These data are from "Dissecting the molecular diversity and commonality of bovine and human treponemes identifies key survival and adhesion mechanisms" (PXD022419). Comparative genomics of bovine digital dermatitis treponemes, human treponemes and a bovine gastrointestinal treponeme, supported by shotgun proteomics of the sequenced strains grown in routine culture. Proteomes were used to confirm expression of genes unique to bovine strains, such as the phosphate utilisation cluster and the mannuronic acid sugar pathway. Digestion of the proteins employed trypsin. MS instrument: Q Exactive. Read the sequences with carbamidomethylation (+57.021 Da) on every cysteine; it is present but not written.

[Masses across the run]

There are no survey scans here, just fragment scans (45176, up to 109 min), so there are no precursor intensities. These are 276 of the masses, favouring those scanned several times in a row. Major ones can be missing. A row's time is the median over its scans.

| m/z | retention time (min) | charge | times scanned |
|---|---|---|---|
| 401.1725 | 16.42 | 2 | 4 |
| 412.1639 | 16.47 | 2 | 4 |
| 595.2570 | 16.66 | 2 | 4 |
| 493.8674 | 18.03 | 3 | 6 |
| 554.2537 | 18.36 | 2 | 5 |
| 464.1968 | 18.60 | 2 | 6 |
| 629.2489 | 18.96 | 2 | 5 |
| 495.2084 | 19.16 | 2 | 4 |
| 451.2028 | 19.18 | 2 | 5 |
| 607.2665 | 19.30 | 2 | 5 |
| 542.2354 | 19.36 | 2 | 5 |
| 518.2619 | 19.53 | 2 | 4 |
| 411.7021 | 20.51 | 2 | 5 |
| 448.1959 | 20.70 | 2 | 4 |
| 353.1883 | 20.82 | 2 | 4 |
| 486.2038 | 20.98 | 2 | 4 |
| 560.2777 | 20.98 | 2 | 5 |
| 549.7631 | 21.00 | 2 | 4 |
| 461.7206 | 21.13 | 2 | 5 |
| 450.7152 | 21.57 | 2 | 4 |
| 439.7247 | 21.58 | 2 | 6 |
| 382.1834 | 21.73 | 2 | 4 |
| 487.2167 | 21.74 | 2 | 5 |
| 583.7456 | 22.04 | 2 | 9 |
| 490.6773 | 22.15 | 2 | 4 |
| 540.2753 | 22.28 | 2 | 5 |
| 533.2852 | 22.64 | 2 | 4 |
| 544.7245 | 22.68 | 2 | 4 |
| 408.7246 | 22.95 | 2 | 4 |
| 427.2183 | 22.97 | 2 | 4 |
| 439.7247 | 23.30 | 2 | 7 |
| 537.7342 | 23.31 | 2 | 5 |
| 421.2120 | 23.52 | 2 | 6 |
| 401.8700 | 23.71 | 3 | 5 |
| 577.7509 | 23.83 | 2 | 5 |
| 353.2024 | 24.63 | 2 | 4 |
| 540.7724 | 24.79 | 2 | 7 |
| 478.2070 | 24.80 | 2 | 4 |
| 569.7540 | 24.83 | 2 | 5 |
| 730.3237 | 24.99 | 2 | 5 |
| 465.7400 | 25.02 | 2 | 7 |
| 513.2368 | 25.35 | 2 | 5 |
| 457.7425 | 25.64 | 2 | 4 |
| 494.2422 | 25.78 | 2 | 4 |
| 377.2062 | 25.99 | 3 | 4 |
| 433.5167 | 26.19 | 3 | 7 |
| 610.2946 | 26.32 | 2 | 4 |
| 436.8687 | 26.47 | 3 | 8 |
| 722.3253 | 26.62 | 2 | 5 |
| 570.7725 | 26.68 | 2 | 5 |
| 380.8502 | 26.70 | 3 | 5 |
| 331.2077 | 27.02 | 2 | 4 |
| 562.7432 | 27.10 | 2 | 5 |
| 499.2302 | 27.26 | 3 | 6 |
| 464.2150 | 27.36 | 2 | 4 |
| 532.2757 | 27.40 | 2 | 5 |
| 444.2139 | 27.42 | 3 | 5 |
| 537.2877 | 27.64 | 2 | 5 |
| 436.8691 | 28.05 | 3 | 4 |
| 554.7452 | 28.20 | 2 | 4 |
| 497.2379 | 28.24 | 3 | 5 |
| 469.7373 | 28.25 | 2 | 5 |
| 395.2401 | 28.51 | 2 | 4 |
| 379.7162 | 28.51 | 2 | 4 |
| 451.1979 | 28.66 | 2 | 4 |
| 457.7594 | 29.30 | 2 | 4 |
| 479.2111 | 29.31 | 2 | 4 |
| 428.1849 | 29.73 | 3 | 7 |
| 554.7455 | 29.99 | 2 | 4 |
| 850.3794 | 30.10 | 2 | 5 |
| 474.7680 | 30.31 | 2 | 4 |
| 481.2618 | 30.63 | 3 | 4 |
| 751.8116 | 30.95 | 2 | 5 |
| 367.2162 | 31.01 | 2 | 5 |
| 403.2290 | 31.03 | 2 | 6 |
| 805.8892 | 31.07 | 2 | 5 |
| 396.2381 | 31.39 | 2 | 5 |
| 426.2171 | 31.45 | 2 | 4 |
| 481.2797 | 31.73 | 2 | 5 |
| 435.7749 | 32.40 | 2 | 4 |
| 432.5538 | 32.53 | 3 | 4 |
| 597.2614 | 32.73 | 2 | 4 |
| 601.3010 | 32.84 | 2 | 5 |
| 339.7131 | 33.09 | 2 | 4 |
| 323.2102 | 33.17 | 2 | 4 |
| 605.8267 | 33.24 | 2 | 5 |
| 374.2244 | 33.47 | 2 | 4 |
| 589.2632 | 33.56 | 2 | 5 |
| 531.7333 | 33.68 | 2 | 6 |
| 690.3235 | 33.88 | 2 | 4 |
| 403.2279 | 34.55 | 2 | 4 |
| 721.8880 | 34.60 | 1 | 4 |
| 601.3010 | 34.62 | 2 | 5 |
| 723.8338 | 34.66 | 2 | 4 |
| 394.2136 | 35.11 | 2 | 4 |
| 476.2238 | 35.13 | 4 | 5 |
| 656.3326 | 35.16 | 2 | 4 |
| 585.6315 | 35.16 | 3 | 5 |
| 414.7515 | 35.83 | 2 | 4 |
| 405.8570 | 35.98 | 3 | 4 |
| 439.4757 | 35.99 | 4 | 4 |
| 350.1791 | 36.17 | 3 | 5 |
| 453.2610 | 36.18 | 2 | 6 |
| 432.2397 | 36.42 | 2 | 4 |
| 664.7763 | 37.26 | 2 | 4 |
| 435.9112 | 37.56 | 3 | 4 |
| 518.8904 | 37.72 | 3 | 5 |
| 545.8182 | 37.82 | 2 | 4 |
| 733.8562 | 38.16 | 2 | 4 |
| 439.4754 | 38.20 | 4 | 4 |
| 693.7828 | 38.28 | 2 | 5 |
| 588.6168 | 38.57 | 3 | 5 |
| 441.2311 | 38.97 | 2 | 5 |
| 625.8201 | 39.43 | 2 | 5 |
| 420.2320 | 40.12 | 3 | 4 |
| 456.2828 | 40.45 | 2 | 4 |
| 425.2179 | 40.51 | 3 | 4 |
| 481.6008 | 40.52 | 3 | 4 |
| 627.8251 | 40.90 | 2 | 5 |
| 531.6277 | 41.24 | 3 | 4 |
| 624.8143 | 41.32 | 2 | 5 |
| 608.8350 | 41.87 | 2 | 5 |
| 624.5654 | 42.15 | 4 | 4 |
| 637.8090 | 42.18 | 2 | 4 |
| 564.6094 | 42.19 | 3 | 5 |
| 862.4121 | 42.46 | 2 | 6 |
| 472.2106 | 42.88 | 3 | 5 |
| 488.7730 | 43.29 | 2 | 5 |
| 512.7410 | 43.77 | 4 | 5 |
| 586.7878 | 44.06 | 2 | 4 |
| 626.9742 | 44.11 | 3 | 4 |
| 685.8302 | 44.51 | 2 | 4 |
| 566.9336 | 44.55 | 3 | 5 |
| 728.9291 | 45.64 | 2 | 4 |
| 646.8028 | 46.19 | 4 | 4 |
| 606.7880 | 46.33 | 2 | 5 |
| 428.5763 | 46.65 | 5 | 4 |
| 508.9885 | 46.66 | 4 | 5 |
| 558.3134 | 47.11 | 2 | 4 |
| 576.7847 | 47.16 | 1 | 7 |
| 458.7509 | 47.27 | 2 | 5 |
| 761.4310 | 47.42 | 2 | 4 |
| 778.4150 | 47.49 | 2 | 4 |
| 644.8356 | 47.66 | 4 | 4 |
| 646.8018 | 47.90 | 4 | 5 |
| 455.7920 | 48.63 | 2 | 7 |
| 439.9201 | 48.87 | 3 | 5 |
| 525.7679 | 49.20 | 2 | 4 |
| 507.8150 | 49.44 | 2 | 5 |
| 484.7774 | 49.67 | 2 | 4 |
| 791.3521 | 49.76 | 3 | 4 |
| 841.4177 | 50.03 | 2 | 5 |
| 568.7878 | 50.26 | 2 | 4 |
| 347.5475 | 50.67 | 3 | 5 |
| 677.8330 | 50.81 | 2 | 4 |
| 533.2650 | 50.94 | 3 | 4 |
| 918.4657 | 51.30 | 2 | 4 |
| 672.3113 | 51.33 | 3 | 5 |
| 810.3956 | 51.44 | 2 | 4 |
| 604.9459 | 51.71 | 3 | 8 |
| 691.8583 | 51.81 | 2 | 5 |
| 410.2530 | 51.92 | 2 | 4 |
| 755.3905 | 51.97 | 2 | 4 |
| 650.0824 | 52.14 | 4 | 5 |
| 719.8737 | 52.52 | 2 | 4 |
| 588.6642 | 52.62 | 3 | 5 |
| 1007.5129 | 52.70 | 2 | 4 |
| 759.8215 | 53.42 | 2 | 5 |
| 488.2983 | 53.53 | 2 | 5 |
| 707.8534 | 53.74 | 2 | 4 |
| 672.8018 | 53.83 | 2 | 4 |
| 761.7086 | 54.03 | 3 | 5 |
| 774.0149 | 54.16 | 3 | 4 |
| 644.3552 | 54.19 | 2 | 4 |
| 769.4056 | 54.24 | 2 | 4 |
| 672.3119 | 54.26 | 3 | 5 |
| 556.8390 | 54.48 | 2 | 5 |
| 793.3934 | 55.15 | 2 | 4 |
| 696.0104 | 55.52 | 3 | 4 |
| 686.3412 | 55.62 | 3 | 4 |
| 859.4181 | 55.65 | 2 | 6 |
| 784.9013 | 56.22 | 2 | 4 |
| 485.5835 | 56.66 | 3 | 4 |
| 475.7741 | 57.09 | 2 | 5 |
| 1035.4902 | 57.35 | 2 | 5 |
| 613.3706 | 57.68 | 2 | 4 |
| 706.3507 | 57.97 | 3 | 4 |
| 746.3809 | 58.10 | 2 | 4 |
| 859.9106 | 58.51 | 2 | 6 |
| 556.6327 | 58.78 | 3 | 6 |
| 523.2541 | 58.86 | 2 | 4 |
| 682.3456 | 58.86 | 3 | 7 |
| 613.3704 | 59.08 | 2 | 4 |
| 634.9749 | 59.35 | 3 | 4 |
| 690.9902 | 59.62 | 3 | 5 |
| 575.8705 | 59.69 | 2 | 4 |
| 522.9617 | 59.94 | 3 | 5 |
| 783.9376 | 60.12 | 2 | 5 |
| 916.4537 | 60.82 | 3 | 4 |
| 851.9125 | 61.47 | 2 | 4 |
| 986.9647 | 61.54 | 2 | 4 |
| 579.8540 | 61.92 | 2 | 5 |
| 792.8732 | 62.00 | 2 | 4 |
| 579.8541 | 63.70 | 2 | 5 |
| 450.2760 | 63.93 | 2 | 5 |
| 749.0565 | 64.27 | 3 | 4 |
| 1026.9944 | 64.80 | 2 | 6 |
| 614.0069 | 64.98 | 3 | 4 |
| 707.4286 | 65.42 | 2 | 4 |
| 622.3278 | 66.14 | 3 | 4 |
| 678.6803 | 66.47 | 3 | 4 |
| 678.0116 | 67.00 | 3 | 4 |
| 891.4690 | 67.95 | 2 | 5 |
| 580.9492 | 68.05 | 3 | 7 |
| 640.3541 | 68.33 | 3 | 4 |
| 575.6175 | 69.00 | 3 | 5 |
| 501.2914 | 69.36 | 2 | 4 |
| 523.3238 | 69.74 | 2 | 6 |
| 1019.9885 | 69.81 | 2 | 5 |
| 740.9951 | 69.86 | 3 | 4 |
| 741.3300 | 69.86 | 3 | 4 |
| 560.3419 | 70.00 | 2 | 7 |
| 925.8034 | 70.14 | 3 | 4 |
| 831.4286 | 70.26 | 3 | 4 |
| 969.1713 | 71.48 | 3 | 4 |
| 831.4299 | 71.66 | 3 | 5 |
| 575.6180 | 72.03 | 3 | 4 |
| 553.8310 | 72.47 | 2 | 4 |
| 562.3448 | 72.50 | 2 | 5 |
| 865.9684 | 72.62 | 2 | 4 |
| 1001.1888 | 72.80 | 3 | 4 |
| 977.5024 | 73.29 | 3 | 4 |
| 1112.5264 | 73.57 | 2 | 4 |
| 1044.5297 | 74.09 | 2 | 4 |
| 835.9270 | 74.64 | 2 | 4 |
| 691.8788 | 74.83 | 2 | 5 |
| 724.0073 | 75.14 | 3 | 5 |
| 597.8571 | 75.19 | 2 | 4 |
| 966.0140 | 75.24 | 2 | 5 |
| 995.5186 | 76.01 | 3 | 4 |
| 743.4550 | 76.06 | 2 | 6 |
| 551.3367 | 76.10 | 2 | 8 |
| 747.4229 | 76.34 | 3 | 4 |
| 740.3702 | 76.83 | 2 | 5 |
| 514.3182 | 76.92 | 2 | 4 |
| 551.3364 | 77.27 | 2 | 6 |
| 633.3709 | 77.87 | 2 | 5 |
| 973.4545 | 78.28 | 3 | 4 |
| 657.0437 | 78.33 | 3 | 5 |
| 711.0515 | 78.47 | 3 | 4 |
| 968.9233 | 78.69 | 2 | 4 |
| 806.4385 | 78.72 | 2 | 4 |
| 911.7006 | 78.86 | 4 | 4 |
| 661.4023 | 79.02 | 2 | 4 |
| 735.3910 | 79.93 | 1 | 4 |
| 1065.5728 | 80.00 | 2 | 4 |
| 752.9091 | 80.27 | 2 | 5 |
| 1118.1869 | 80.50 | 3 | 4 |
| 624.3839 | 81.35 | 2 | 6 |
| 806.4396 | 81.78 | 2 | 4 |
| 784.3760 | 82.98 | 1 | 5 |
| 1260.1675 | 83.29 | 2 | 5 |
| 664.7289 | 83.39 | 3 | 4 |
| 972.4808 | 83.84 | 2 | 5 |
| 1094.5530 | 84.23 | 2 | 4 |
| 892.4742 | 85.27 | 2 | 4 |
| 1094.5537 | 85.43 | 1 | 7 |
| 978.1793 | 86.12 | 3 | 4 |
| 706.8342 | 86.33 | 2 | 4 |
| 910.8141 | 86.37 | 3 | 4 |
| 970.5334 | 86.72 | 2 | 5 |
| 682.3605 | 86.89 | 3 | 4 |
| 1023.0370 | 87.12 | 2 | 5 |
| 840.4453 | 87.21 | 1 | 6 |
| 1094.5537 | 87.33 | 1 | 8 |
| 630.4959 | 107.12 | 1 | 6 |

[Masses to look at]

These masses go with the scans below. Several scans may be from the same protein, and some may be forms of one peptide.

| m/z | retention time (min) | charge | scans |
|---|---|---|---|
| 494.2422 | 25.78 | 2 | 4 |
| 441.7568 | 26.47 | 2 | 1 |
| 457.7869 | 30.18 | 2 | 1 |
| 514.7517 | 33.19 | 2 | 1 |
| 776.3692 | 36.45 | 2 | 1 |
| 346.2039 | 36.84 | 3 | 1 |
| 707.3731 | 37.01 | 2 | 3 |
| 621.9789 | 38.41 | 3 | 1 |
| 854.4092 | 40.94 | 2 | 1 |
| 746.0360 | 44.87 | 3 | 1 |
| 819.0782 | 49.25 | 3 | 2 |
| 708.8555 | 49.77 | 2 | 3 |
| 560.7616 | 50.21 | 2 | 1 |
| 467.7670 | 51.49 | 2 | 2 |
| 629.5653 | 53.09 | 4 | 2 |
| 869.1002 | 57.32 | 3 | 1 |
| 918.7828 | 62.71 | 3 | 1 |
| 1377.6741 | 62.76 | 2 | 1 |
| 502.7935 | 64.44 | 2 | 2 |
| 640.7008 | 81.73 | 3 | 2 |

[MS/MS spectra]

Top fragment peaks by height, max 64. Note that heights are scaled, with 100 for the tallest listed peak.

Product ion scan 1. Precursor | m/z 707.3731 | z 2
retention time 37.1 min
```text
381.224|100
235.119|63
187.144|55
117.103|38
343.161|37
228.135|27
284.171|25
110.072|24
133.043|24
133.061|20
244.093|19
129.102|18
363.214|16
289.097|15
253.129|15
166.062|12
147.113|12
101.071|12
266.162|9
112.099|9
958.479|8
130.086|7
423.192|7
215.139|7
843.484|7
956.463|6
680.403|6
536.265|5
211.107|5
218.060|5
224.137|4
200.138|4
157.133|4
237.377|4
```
Annotated peaks: {"y1": 147.11, "y2": 284.17, "y3": 381.22, "y6": 680.40, "b2": 228.14, "b3": 343.16, "y1-H2O": 129.10, "y1-NH3": 130.09, "y2-H2O": 266.16, "y3-H2O": 363.21, "b2-NH3": 211.11, "a2": 200.14, "int. PH": 235.12, "int. QD": 244.09, "Imm-Q": 101.07, "Imm-H": 110.07}
Proposed peptide: VQDIDYSVIPHK, 99%

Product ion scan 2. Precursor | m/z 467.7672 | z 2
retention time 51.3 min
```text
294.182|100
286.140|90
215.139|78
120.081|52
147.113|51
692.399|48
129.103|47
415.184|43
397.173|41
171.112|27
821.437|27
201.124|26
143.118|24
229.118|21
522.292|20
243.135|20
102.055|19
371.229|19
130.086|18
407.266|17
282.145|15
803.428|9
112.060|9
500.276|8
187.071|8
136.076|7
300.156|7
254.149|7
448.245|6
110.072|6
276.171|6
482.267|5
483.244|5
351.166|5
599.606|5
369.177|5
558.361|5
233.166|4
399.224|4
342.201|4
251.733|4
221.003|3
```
Annotated peaks: {"y1": 147.11, "y2": 294.18, "y3": 407.27, "y4": 522.29, "y6": 692.40, "y7": 821.44, "b2": 243.14, "b3": 300.16, "y1-H2O": 129.10, "y1-NH3": 130.09, "y2-H2O": 276.17, "y7-H2O": 803.43, "b3-H2O": 282.15, "a2": 215.14, "int. GI-CO": 143.12, "int. GI": 171.11, "int. EG": 187.07, "int. ID-CO": 201.12, "int. ID": 229.12, "int. GID": 286.14, "int. IDI": 342.20, "int. GIDI": 399.22, "int. EGID": 415.18, "Imm-E": 102.06, "Imm-F": 120.08}
Proposed peptide: IEGIDIFK, 99%

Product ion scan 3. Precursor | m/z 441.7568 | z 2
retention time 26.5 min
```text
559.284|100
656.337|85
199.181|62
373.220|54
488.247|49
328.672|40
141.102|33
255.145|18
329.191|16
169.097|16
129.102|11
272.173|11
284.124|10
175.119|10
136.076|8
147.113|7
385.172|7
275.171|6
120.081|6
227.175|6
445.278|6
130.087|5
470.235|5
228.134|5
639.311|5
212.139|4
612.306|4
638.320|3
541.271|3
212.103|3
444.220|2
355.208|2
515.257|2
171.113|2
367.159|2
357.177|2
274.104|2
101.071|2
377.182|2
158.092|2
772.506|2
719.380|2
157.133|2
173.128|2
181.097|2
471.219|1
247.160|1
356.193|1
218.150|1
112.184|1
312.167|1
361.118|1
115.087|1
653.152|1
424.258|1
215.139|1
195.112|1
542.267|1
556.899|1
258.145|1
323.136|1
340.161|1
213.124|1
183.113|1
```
Annotated peaks: {"y1": 175.12, "y2": 272.17, "y3": 373.22, "y4": 488.25, "y5": 559.28, "y6": 656.34, "y6++": 328.67, "b2": 227.18, "y1-NH3": 158.09, "y2-NH3": 255.15, "y3-H2O": 355.21, "y3-NH3": 356.19, "y4-H2O": 470.24, "y4-NH3": 471.22, "y5-H2O": 541.27, "y6-H2O": 638.32, "y6-NH3": 639.31, "a2": 199.18, "int. PA-CO": 141.10, "int. PA": 169.10, "int. PAD": 284.12, "int. PADT": 385.17}
Proposed peptide: LIPADTPR, 99%

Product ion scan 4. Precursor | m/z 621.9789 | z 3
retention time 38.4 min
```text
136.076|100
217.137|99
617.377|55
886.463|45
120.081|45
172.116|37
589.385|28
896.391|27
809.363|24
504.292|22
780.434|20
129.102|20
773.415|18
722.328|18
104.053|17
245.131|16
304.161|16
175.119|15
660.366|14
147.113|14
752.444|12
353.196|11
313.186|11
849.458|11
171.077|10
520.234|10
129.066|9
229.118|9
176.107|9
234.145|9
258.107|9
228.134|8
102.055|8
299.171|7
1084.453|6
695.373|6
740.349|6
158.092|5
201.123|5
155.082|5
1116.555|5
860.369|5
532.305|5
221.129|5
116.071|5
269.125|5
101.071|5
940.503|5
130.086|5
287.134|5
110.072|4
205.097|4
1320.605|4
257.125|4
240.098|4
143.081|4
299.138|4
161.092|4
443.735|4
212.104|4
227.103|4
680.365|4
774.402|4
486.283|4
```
Annotated peaks: {"y1": 175.12, "y2": 304.16, "y4": 520.23, "y6": 722.33, "y7": 809.36, "y8": 896.39, "b4": 504.29, "b5": 617.38, "b6": 780.43, "y1-NH3": 158.09, "y2-NH3": 287.13, "b4-H2O": 486.28, "b7-H2O": 849.46, "a5": 589.39, "a6": 752.44, "int. IS": 201.12, "Imm-E": 102.06, "Imm-F": 120.08, "Imm-Y": 136.08}
Proposed peptide: RFISIYSTSSTTSEER, 90%

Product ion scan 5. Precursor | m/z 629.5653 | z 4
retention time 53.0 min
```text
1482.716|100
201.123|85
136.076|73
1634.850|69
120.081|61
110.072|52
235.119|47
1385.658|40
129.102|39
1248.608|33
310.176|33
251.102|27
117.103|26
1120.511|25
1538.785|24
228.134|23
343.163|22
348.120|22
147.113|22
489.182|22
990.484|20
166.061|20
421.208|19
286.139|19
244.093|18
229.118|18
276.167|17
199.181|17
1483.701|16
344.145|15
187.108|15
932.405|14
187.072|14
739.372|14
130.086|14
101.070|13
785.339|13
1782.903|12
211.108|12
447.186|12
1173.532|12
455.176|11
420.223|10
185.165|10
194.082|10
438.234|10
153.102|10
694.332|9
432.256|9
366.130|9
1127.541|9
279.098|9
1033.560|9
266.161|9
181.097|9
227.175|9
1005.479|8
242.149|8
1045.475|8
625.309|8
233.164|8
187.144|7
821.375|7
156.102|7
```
Compared with scan 1, the neutral mass is about 1101.50 Da heavier. Shared peaks include scan 1's b2, b3 and y1. Moved by the same mass: scan 1's y2 to 1385.66 (y10 here), y3 to 1482.72 (y11 here).
Annotated peaks: {"y1": 147.11, "y2": 310.18, "y3": 438.23, "y4++": 276.17, "y7": 1005.48, "y8": 1120.51, "y9": 1248.61, "y10": 1385.66, "y11": 1482.72, "b2": 228.13, "b3": 343.16, "b7": 821.38, "y1-H2O": 129.10, "y1-NH3": 130.09, "y3-H2O": 420.22, "y3-NH3": 421.21, "b2-NH3": 211.11, "p-NH3++++": 625.31, "int. SV": 187.11, "int. DI-CO": 201.12, "int. DI": 229.12, "int. PH": 235.12, "int. IQ": 242.15, "int. QD": 244.09, "int. YS": 251.10, "int. HK": 266.16, "int. DY": 279.10, "int. DID": 344.15, "int. DYS-H2O": 348.12, "int. DYS": 366.13, "int. CFF": 455.18, "int. PHKDCF": 785.34, "Imm-Q": 101.07, "Imm-H": 110.07, "Imm-F": 120.08, "Imm-Y": 136.08}
Proposed peptide: VQDIDYSVIPHKDCFFIQYK, 99%

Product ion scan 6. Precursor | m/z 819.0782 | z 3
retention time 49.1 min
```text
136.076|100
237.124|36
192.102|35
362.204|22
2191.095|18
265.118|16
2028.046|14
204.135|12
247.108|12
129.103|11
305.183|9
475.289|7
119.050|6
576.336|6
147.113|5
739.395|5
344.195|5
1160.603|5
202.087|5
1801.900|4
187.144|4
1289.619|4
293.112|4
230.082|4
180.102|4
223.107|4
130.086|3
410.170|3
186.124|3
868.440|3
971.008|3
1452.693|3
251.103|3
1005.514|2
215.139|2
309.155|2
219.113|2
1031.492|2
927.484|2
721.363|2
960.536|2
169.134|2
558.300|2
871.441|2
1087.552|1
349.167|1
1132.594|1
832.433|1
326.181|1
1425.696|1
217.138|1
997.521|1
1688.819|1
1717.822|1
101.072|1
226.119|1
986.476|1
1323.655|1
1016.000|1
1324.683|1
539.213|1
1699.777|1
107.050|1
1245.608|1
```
Annotated peaks: {"y1": 147.11, "y2": 204.14, "y3": 305.18, "y4": 362.20, "y5": 475.29, "y6": 576.34, "y7": 739.40, "y8": 868.44, "y9": 1031.49, "y16++": 927.48, "y17++": 971.01, "y18": 2028.05, "y19": 2191.10, "b2": 265.12, "y1-H2O": 129.10, "y1-NH3": 130.09, "y2-H2O": 186.12, "y4-H2O": 344.20, "y18-H2O++": 1005.51, "y19-NH3++": 1087.55, "b2-H2O": 247.11, "b3-H2O": 410.17, "b14-NH3": 1699.78, "a2": 237.12, "int. TL-CO": 187.14, "int. TL": 215.14, "int. YS-CO": 223.11, "int. PQ": 226.12, "int. YS": 251.10, "int. YE": 293.11, "Imm-Q": 101.07, "Imm-Y": 136.08}
Proposed peptide: YTYSSLNRPQTLYEYTIGTGK, 99%

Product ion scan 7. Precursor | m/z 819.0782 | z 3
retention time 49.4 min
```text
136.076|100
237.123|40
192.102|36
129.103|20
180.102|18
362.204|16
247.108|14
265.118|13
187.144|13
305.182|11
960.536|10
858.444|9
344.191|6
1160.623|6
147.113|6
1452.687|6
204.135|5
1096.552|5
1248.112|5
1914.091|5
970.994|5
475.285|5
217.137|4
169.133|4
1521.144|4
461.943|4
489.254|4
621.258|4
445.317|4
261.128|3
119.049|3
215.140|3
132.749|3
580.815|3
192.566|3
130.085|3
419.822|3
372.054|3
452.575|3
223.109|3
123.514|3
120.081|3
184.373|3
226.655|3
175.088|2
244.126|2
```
Same precursor as scan 6 and at about the same time. The peaks in common include that scan's b2, y1, y2, y3, y4 and y5.
Annotated peaks: {"y1": 147.11, "y2": 204.14, "y3": 305.18, "y4": 362.20, "y5": 475.29, "b2": 265.12, "y1-H2O": 129.10, "y1-NH3": 130.09, "y4-H2O": 344.19, "b2-H2O": 247.11, "a2": 237.12, "int. TL-CO": 187.14, "int. TL": 215.14, "Imm-Y": 136.08}
Proposed peptide: YTYSSLNRPQTLYEYTIGTGK, 90%

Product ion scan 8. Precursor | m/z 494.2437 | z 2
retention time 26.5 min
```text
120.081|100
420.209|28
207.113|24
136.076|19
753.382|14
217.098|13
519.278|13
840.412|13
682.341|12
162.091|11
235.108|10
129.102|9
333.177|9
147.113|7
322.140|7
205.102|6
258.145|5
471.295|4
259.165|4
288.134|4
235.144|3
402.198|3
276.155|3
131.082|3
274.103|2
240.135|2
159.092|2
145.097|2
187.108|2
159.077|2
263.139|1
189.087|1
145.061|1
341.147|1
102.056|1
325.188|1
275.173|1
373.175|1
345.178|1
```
Annotated peaks: {"y1": 147.11, "y2": 276.16, "y3": 333.18, "y4": 420.21, "y5": 519.28, "y6": 682.34, "y7": 753.38, "y8": 840.41, "b2": 235.11, "y1-H2O": 129.10, "y2-H2O": 258.15, "y4-H2O": 402.20, "b2-H2O": 217.10, "b3-H2O": 288.13, "a2": 207.11, "int. SA-CO": 131.08, "int. SG": 145.06, "int. SA": 159.08, "int. VS": 187.11, "int. YV-CO": 235.14, "int. YV": 263.14, "int. SGE": 274.10, "int. SAY": 322.14, "int. VSGE": 373.18, "Imm-E": 102.06, "Imm-F": 120.08, "Imm-Y": 136.08}
Proposed peptide: FSAYVSGEK, 99%

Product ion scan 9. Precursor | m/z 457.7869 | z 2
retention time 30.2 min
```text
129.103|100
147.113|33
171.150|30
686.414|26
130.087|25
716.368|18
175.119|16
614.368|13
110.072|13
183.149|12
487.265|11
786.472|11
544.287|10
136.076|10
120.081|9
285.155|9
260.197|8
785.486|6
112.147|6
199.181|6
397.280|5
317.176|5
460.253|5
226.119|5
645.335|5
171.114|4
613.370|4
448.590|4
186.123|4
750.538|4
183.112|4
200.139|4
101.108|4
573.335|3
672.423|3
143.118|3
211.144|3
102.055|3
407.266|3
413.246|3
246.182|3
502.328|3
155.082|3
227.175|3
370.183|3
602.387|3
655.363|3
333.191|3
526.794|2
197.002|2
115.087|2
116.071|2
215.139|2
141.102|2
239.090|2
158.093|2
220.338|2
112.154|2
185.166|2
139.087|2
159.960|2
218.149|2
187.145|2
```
Annotated peaks: {"y1": 147.11, "y2": 260.20, "y4": 502.33, "y6": 672.42, "y7": 786.47, "b4": 413.25, "y1-H2O": 129.10, "y1-NH3": 130.09, "b2-NH3": 226.12, "a1": 101.11, "Imm-E": 102.06}
Proposed peptide: KNGLIEIK, 80%

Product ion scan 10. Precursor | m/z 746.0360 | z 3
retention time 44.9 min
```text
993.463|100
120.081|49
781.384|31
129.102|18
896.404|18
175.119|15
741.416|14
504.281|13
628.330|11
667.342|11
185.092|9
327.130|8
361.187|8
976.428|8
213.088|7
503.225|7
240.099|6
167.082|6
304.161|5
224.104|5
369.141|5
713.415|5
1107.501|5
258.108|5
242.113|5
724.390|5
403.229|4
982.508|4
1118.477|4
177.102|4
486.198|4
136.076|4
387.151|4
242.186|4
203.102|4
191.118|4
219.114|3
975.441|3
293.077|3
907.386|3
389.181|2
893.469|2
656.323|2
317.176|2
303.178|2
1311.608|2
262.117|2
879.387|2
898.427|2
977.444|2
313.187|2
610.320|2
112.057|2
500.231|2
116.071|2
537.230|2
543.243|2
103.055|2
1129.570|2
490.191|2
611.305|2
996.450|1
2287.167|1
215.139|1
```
Annotated peaks: {"y1": 175.12, "y2": 304.16, "y3": 403.23, "y4": 504.28, "y5": 667.34, "y6": 781.38, "y7": 896.40, "y8": 993.46, "y9": 1107.50, "y11": 1311.61, "b2": 242.19, "b5": 628.33, "b6": 741.42, "b9": 982.51, "y7-NH3": 879.39, "y8-H2O": 975.44, "y8-NH3": 976.43, "b5-H2O": 610.32, "b5-NH3": 611.31, "b6-NH3": 724.39, "a6": 713.42, "int. PS-H2O": 167.08, "int. PS": 185.09, "int. PD": 213.09, "int. PSG-H2O": 224.10, "int. EQ-H2O": 240.10, "int. PSG": 242.11, "int. EQ": 258.11, "int. FN": 262.12, "int. NPD": 327.13, "int. EQE-H2O": 369.14, "int. EQE": 387.15, "int. PSGF": 389.18, "int. PDNY": 490.19, "int. EQEI": 500.23, "int. PSGFN": 503.23, "Imm-F": 120.08, "Imm-Y": 136.08}
Proposed peptide: LKEQEIPSGFNPDNYTVER, 98%

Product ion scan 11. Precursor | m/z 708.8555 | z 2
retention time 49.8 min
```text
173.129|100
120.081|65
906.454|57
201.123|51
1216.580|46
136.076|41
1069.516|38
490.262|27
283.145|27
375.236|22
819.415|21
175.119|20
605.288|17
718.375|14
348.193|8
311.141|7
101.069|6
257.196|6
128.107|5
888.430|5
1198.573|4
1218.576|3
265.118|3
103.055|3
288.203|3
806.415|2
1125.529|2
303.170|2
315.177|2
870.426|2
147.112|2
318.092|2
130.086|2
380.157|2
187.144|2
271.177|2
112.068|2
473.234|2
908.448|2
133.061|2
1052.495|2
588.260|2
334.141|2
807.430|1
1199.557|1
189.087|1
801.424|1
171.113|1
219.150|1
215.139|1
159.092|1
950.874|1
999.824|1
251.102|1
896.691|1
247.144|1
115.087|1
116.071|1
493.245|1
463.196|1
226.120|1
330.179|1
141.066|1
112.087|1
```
Annotated peaks: {"y1": 175.12, "y2": 288.20, "y3": 375.24, "y4": 490.26, "y5": 605.29, "y6": 718.38, "y7": 819.42, "y8": 906.45, "y9": 1069.52, "y10": 1216.58, "b2": 201.12, "b3": 348.19, "y2-NH3": 271.18, "y4-NH3": 473.23, "y5-NH3": 588.26, "y9-NH3": 1052.50, "y10-H2O": 1198.57, "y10-NH3": 1199.56, "b3-H2O": 330.18, "b4-H2O": 493.25, "a2": 173.13, "int. TI-CO": 187.14, "int. ST": 189.09, "int. TI": 215.14, "int. VF-CO": 219.15, "int. VF": 247.14, "int. YS": 251.10, "int. FY-CO": 283.15, "int. FY": 311.14, "int. DDS": 318.09, "Imm-R-NH3": 112.09, "Imm-F": 120.08, "Imm-Y": 136.08}
Proposed peptide: TVFYSTIDDSLR, 99%

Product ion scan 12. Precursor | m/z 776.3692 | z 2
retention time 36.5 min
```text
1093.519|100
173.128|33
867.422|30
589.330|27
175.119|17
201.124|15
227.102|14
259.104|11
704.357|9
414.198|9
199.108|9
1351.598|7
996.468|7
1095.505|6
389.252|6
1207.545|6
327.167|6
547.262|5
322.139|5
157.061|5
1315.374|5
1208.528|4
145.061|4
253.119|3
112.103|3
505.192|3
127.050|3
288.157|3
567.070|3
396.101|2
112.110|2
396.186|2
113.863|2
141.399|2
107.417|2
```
Annotated peaks: {"y1": 175.12, "y3": 389.25, "y5": 589.33, "y6": 704.36, "y7": 867.42, "y8": 996.47, "y9": 1093.52, "y9++": 547.26, "b2": 201.12, "b3": 288.16, "b4-H2O": 327.17, "a2": 173.13, "int. SG-H2O": 127.05, "int. SG": 145.06, "int. PE-CO": 199.11, "int. PE": 227.10, "int. SGN": 259.10, "int. PEYD": 505.19}
Proposed peptide: SLSGNPEYDAETIR, 99%

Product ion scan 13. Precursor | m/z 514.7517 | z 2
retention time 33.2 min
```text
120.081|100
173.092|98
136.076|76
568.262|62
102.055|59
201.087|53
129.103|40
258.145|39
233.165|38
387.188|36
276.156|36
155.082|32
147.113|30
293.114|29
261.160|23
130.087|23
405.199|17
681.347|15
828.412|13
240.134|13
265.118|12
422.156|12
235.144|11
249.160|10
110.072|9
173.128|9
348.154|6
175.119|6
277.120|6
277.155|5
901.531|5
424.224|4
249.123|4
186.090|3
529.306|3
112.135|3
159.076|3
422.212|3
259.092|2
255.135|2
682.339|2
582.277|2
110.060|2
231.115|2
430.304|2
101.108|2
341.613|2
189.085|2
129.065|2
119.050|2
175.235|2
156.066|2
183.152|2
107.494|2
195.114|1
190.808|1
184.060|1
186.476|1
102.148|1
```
Annotated peaks: {"y1": 147.11, "y2": 276.16, "y3": 405.20, "y4": 568.26, "y5": 681.35, "y6": 828.41, "b2": 201.09, "b3": 348.15, "y1-H2O": 129.10, "y1-NH3": 130.09, "y2-H2O": 258.15, "y3-H2O": 387.19, "a2": 173.09, "int. FI-CO": 233.17, "int. EF-CO": 249.12, "int. IY-CO": 249.16, "int. EE": 259.09, "int. FI": 261.16, "int. YE-CO": 265.12, "int. EF": 277.12, "int. IY": 277.16, "int. YE": 293.11, "int. YEE": 422.16, "int. FIY": 424.22, "Imm-K": 101.11, "Imm-E": 102.06, "Imm-F": 120.08, "Imm-Y": 136.08}
Proposed peptide: AEFIYEEK, 99%

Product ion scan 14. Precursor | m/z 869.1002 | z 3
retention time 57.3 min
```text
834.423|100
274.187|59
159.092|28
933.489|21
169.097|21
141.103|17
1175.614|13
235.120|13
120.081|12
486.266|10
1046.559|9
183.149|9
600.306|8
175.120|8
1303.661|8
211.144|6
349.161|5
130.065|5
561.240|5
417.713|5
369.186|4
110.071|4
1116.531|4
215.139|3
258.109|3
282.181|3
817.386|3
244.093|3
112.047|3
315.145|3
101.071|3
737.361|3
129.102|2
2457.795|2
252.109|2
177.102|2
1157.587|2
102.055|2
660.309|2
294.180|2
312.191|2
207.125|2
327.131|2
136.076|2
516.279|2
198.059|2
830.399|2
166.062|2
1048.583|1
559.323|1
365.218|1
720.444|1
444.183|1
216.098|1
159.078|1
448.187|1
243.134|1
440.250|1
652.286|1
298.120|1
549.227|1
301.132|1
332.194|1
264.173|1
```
Annotated peaks: {"y1": 175.12, "y2": 274.19, "y4": 486.27, "y5": 600.31, "y6": 737.36, "y6++": 369.19, "y7": 834.42, "y7++": 417.71, "y8": 933.49, "y9": 1046.56, "y10": 1175.61, "y11": 1303.66, "b2": 169.10, "b3": 282.18, "b5": 440.25, "b8": 830.40, "b11": 1116.53, "y4-NH3++": 235.12, "y7-NH3": 817.39, "y10-H2O": 1157.59, "b3-H2O": 264.17, "b4-H2O": 365.22, "a2": 141.10, "int. PL-CO": 183.15, "int. PL": 211.14, "int. LT": 215.14, "int. NT": 216.10, "int. EI": 243.13, "int. EN": 244.09, "int. HN": 252.11, "int. QE": 258.11, "int. PLT-H2O": 294.18, "int. NW": 301.13, "int. PLT": 312.19, "int. WQ": 315.15, "int. NPD": 327.13, "int. PHN": 349.16, "int. PLTGF": 516.28, "int. PHNPD": 561.24, "int. PHNPDV": 660.31, "Imm-Q": 101.07, "Imm-E": 102.06, "Imm-H": 110.07, "Imm-F": 120.08, "Imm-W": 159.09}
Proposed peptide: APLTGFENTANWQEIVPHNPDVR, 99%

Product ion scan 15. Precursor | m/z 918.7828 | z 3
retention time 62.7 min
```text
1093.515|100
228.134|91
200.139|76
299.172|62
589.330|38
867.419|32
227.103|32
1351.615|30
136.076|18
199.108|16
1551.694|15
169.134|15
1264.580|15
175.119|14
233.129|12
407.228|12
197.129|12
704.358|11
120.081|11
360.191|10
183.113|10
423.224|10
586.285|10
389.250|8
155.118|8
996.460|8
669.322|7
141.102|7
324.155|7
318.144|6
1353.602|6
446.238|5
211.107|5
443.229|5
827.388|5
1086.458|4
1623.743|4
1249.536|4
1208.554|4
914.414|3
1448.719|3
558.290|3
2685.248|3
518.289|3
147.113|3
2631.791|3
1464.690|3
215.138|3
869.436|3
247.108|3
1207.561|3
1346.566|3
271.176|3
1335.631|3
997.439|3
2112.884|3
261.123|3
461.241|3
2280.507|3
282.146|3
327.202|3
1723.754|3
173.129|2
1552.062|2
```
Against scan 12, the neutral mass is about 1202.60 Da heavier. Shared peaks include that scan's y1, y3, y5, y6, y7, y8 and y9.
Annotated peaks: {"y1": 175.12, "y3": 389.25, "y4": 518.29, "y5": 589.33, "y6": 704.36, "y7": 867.42, "y8": 996.46, "y9": 1093.52, "y10": 1207.56, "y11": 1264.58, "y12": 1351.62, "y13": 1464.69, "b2": 228.13, "b3": 299.17, "b4": 446.24, "b2-NH3": 211.11, "b3-NH3": 282.15, "a2": 200.14, "a3": 271.18, "int. PV-CO": 169.13, "int. PV": 197.13, "int. PE-CO": 199.11, "int. TI": 215.14, "int. PE": 227.10, "int. PEP": 324.16, "int. PVY": 360.19, "int. PEPV": 423.22, "int. PVYT": 461.24, "int. PEPVY": 586.29, "Imm-F": 120.08, "Imm-Y": 136.08, "y10 M+1": 1208.55}
Proposed peptide: NIAFPEPVYTASLSGNPEYDAETIR, 99%

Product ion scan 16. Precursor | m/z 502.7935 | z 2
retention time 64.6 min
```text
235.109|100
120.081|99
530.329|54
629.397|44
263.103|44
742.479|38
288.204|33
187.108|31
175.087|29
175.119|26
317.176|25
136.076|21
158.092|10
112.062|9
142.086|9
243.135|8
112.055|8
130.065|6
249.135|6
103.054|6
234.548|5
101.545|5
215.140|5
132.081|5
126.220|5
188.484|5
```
Annotated peaks: {"y1": 175.12, "y2": 288.20, "y4": 530.33, "y5": 629.40, "y6": 742.48, "b2": 263.10, "y1-NH3": 158.09, "a2": 235.11, "int. LE-CO": 215.14, "int. LE": 243.14, "Imm-F": 120.08}
Proposed peptide: DFLVLELR, 98%

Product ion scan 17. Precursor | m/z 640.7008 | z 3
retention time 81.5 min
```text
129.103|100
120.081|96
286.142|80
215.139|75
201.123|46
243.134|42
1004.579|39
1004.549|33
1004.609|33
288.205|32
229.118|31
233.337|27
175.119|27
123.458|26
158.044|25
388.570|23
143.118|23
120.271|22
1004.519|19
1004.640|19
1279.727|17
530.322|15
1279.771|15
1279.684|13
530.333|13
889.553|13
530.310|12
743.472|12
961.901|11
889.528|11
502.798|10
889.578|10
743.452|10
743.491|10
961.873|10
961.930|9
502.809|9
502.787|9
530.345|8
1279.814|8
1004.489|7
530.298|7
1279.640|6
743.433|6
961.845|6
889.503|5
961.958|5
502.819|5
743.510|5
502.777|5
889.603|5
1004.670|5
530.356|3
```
Compared with scan 16, this peptide measures about 915.51 Da heavier. Recurring here: that scan's y1, y2 and y4.
Annotated peaks: {"y1": 175.12, "y2": 288.21, "y4": 530.33, "y7": 889.55, "y8": 1004.58, "y8++": 502.79, "y10": 1279.73, "b2": 243.13, "b13-H2O++": 743.43, "a2": 215.14, "int. GID": 286.14, "Imm-F": 120.08}
Proposed peptide: IEGIDIFKDFLVLELR, 90%

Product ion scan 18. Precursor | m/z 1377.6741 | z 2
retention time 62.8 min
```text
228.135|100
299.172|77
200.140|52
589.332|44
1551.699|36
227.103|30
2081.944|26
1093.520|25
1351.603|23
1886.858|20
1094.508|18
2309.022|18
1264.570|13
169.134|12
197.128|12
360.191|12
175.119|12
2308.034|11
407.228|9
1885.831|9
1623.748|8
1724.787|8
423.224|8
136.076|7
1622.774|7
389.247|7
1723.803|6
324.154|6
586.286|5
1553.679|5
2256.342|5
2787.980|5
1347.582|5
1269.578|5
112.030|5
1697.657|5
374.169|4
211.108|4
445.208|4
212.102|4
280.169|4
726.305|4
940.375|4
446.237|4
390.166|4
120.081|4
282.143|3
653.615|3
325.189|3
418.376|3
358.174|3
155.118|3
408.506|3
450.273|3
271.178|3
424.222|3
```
The same neutral mass as scan 15, at another charge and at about the same time. The peaks in common include scan 15's b3, b4, y1, y3, y5, y9, y11 and y12.
Annotated peaks: {"y1": 175.12, "y3": 389.25, "y5": 589.33, "y9": 1093.52, "y11": 1264.57, "y12": 1351.60, "y14": 1551.70, "y15": 1622.77, "y16": 1723.80, "y17": 1886.86, "b2": 228.14, "b3": 299.17, "b4": 446.24, "b2-NH3": 211.11, "b3-NH3": 282.14, "a2": 200.14, "a3": 271.18, "int. PV-CO": 169.13, "int. PV": 197.13, "int. NP": 212.10, "int. PE": 227.10, "int. PEP": 324.15, "int. PVY": 360.19, "int. FPE": 374.17, "int. PEY": 390.17, "int. PEPV": 423.22, "int. AFPE": 445.21, "int. PEPVY": 586.29, "Imm-F": 120.08, "Imm-Y": 136.08}
Proposed peptide: NIAFPEPVYTASLSGNPEYDAETIR, 99%

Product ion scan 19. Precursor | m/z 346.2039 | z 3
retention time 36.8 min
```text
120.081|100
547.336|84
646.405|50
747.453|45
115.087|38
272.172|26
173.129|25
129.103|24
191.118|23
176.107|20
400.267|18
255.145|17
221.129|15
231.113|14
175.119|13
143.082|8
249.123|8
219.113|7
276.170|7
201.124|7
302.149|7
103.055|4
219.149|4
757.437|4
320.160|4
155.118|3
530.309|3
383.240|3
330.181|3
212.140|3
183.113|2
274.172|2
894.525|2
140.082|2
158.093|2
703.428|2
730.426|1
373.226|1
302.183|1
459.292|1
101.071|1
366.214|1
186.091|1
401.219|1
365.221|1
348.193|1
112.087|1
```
Annotated peaks: {"y1": 175.12, "y2": 272.17, "y3": 400.27, "y4": 547.34, "y4++": 274.17, "y5": 646.41, "y6": 747.45, "y7": 894.53, "b2": 143.08, "y1-NH3": 158.09, "y2-NH3": 255.15, "y3-NH3": 383.24, "y4-NH3": 530.31, "y6-NH3": 730.43, "y6-H2O++": 365.22, "a2": 115.09, "int. TV-CO": 173.13, "int. TV-H2O": 183.11, "int. AF-CO": 191.12, "int. TV": 201.12, "int. AF": 219.11, "int. FT-CO": 221.13, "int. FT-H2O": 231.11, "int. FT": 249.12, "int. FK": 276.17, "int. AFT-H2O": 302.15, "int. AFT": 320.16, "int. FTV-H2O": 330.18, "int. FTV": 348.19, "int. FKP": 373.23, "Imm-R-NH3": 112.09, "Imm-F": 120.08}
Proposed peptide: AAFTVFKPR, 99%

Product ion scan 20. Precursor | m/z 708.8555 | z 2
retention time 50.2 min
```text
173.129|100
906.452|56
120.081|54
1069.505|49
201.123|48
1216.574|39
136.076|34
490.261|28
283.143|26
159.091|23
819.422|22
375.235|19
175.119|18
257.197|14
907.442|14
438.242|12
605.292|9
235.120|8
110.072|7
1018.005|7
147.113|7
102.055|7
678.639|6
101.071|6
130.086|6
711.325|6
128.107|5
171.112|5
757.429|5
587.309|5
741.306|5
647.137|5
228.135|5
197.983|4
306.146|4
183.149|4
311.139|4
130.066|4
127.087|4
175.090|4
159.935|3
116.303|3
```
The same precursor as scan 11 and at about the same time. Shared peaks include that scan's y1, y3, y4, y5, y7, y8, y9 and y10.
Annotated peaks: {"y1": 175.12, "y3": 375.24, "y4": 490.26, "y5": 605.29, "y7": 819.42, "y8": 906.45, "y9": 1069.51, "y10": 1216.57, "b2": 201.12, "a2": 173.13, "int. FY-CO": 283.14, "int. FY": 311.14, "Imm-F": 120.08, "Imm-Y": 136.08}
Proposed peptide: TVFYSTIDDSLR, 99%

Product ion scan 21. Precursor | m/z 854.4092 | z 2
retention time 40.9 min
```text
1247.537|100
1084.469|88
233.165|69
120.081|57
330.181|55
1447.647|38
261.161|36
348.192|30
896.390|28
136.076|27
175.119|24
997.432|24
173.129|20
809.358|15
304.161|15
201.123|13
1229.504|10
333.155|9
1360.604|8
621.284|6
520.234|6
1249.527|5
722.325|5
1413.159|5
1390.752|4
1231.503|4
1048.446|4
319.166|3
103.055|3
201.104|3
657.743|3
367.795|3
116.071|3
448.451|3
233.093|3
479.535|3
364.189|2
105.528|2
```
Against scan 4, the neutral mass is about 156.11 Da lighter. Shared peaks include scan 4's y1, y2, y4, y6, y7 and y8.
Annotated peaks: {"y1": 175.12, "y2": 304.16, "y4": 520.23, "y5": 621.28, "y6": 722.33, "y7": 809.36, "y8": 896.39, "y9": 997.43, "y10": 1084.47, "y11": 1247.54, "y12": 1360.60, "y13": 1447.65, "b2": 261.16, "b3": 348.19, "y11-H2O": 1229.50, "b3-H2O": 330.18, "a2": 233.17, "int. IS-CO": 173.13, "int. IS": 201.12, "Imm-F": 120.08, "Imm-Y": 136.08}
Proposed peptide: FISIYSTSSTTSEER, 99%

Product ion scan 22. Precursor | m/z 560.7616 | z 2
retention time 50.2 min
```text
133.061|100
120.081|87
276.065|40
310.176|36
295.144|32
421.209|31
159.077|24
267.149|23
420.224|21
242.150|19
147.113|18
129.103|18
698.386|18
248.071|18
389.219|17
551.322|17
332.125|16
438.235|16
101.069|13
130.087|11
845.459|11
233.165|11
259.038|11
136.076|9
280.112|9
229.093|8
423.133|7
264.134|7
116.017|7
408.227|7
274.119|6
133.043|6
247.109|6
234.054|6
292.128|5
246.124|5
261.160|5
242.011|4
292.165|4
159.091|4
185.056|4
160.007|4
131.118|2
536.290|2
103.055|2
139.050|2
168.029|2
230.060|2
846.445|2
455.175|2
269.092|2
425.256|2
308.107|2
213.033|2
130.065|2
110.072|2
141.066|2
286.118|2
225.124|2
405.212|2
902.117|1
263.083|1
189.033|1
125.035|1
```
Against scan 5, the neutral mass is about 1394.72 Da lighter. Recurring here: that scan's y1, y2 and y3.
Annotated peaks: {"y1": 147.11, "y2": 310.18, "y3": 438.24, "y4": 551.32, "y5": 698.39, "y6": 845.46, "b2": 276.07, "b3": 423.13, "y1-H2O": 129.10, "y1-NH3": 130.09, "y2-H2O": 292.17, "y3-H2O": 420.22, "y3-NH3": 421.21, "a2": 248.07, "int. FI-CO": 233.17, "int. IQ": 242.15, "int. FI": 261.16, "int. QY-CO": 264.13, "int. FF-CO": 267.15, "int. CF-CO": 280.11, "int. QY": 292.13, "int. FF": 295.14, "int. CF": 308.11, "int. FIQ": 389.22, "int. IQY": 405.21, "int. FFI": 408.23, "int. CFF": 455.18, "int. FFIQ": 536.29, "Imm-Q": 101.07, "Imm-F": 120.08, "Imm-C(cam)": 133.04, "Imm-Y": 136.08}
Proposed peptide: DCFFIQYK, 99%

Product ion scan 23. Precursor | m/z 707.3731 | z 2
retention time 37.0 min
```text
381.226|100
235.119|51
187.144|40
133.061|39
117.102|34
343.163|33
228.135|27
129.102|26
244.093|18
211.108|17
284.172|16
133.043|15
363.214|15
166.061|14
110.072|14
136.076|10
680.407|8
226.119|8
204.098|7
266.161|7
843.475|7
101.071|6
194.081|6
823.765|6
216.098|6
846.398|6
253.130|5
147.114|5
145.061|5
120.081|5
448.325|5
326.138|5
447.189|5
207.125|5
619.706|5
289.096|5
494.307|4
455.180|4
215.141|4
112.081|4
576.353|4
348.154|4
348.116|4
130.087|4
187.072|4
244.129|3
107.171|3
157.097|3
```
The same precursor as scan 1 and at about the same time. The peaks in common include scan 1's b2, b3, y1, y2, y3 and y6.
Annotated peaks: {"y1": 147.11, "y2": 284.17, "y3": 381.23, "y4": 494.31, "y6": 680.41, "y7": 843.48, "b2": 228.14, "b3": 343.16, "y1-H2O": 129.10, "y1-NH3": 130.09, "y2-H2O": 266.16, "y3-H2O": 363.21, "y5-NH3": 576.35, "b2-NH3": 211.11, "b3-NH3": 326.14, "int. PH-CO": 207.13, "int. QD-CO": 216.10, "int. PH": 235.12, "int. QD": 244.09, "Imm-Q": 101.07, "Imm-H": 110.07, "Imm-Y": 136.08}
Proposed peptide: VQDIDYSVIPHK, 99%

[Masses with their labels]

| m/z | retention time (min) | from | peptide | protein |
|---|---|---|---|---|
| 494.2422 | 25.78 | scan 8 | FSAYVSGEK | ptrB |
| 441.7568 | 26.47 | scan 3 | LIPADTPR | ptrB |
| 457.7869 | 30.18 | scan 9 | KNGLIEIK (uncertain) | ptrB, if the peptide is right |
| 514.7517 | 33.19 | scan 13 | AEFIYEEK | ptrB |
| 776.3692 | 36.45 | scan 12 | SLSGNPEYDAETIR | ptrB |
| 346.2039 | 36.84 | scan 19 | AAFTVFKPR | ptrB |
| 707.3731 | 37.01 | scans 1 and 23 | VQDIDYSVIPHK | ptrB |
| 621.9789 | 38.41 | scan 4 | RFISIYSTSSTTSEER | ptrB |
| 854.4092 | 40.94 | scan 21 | FISIYSTSSTTSEER | ptrB |
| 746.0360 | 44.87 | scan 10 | LKEQEIPSGFNPDNYTVER | ptrB |
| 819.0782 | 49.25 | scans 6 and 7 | YTYSSLNRPQTLYEYTIGTGK | ptrB |
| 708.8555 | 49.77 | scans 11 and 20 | TVFYSTIDDSLR | ptrB |
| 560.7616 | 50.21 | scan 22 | DCFFIQYK | ptrB |
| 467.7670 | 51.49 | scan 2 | IEGIDIFK | ptrB |
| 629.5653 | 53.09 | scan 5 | VQDIDYSVIPHKDCFFIQYK | ptrB |
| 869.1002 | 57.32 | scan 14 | APLTGFENTANWQEIVPHNPDVR | ptrB |
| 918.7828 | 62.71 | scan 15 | NIAFPEPVYTASLSGNPEYDAETIR | ptrB |
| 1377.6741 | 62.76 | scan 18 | NIAFPEPVYTASLSGNPEYDAETIR | ptrB |
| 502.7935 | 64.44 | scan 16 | DFLVLELR | ptrB |
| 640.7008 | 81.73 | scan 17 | IEGIDIFKDFLVLELR | ptrB |

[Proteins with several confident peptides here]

- Scans 1, 2, 3, 4, 5, 6, 7, 8, 10, 11, 12, 13, 14, 15, 16, 17, 18, 19, 20, 21, 22 and 23: 18 peptides of Protease 2 (ptrB, S5ZKZ4, Treponema pedis). These scans cover residues 222-233, 247-254, 258-266, 269-321, 333-371, 390-435 and 439-457 of its 715 residues. Scan 9 may belong here too.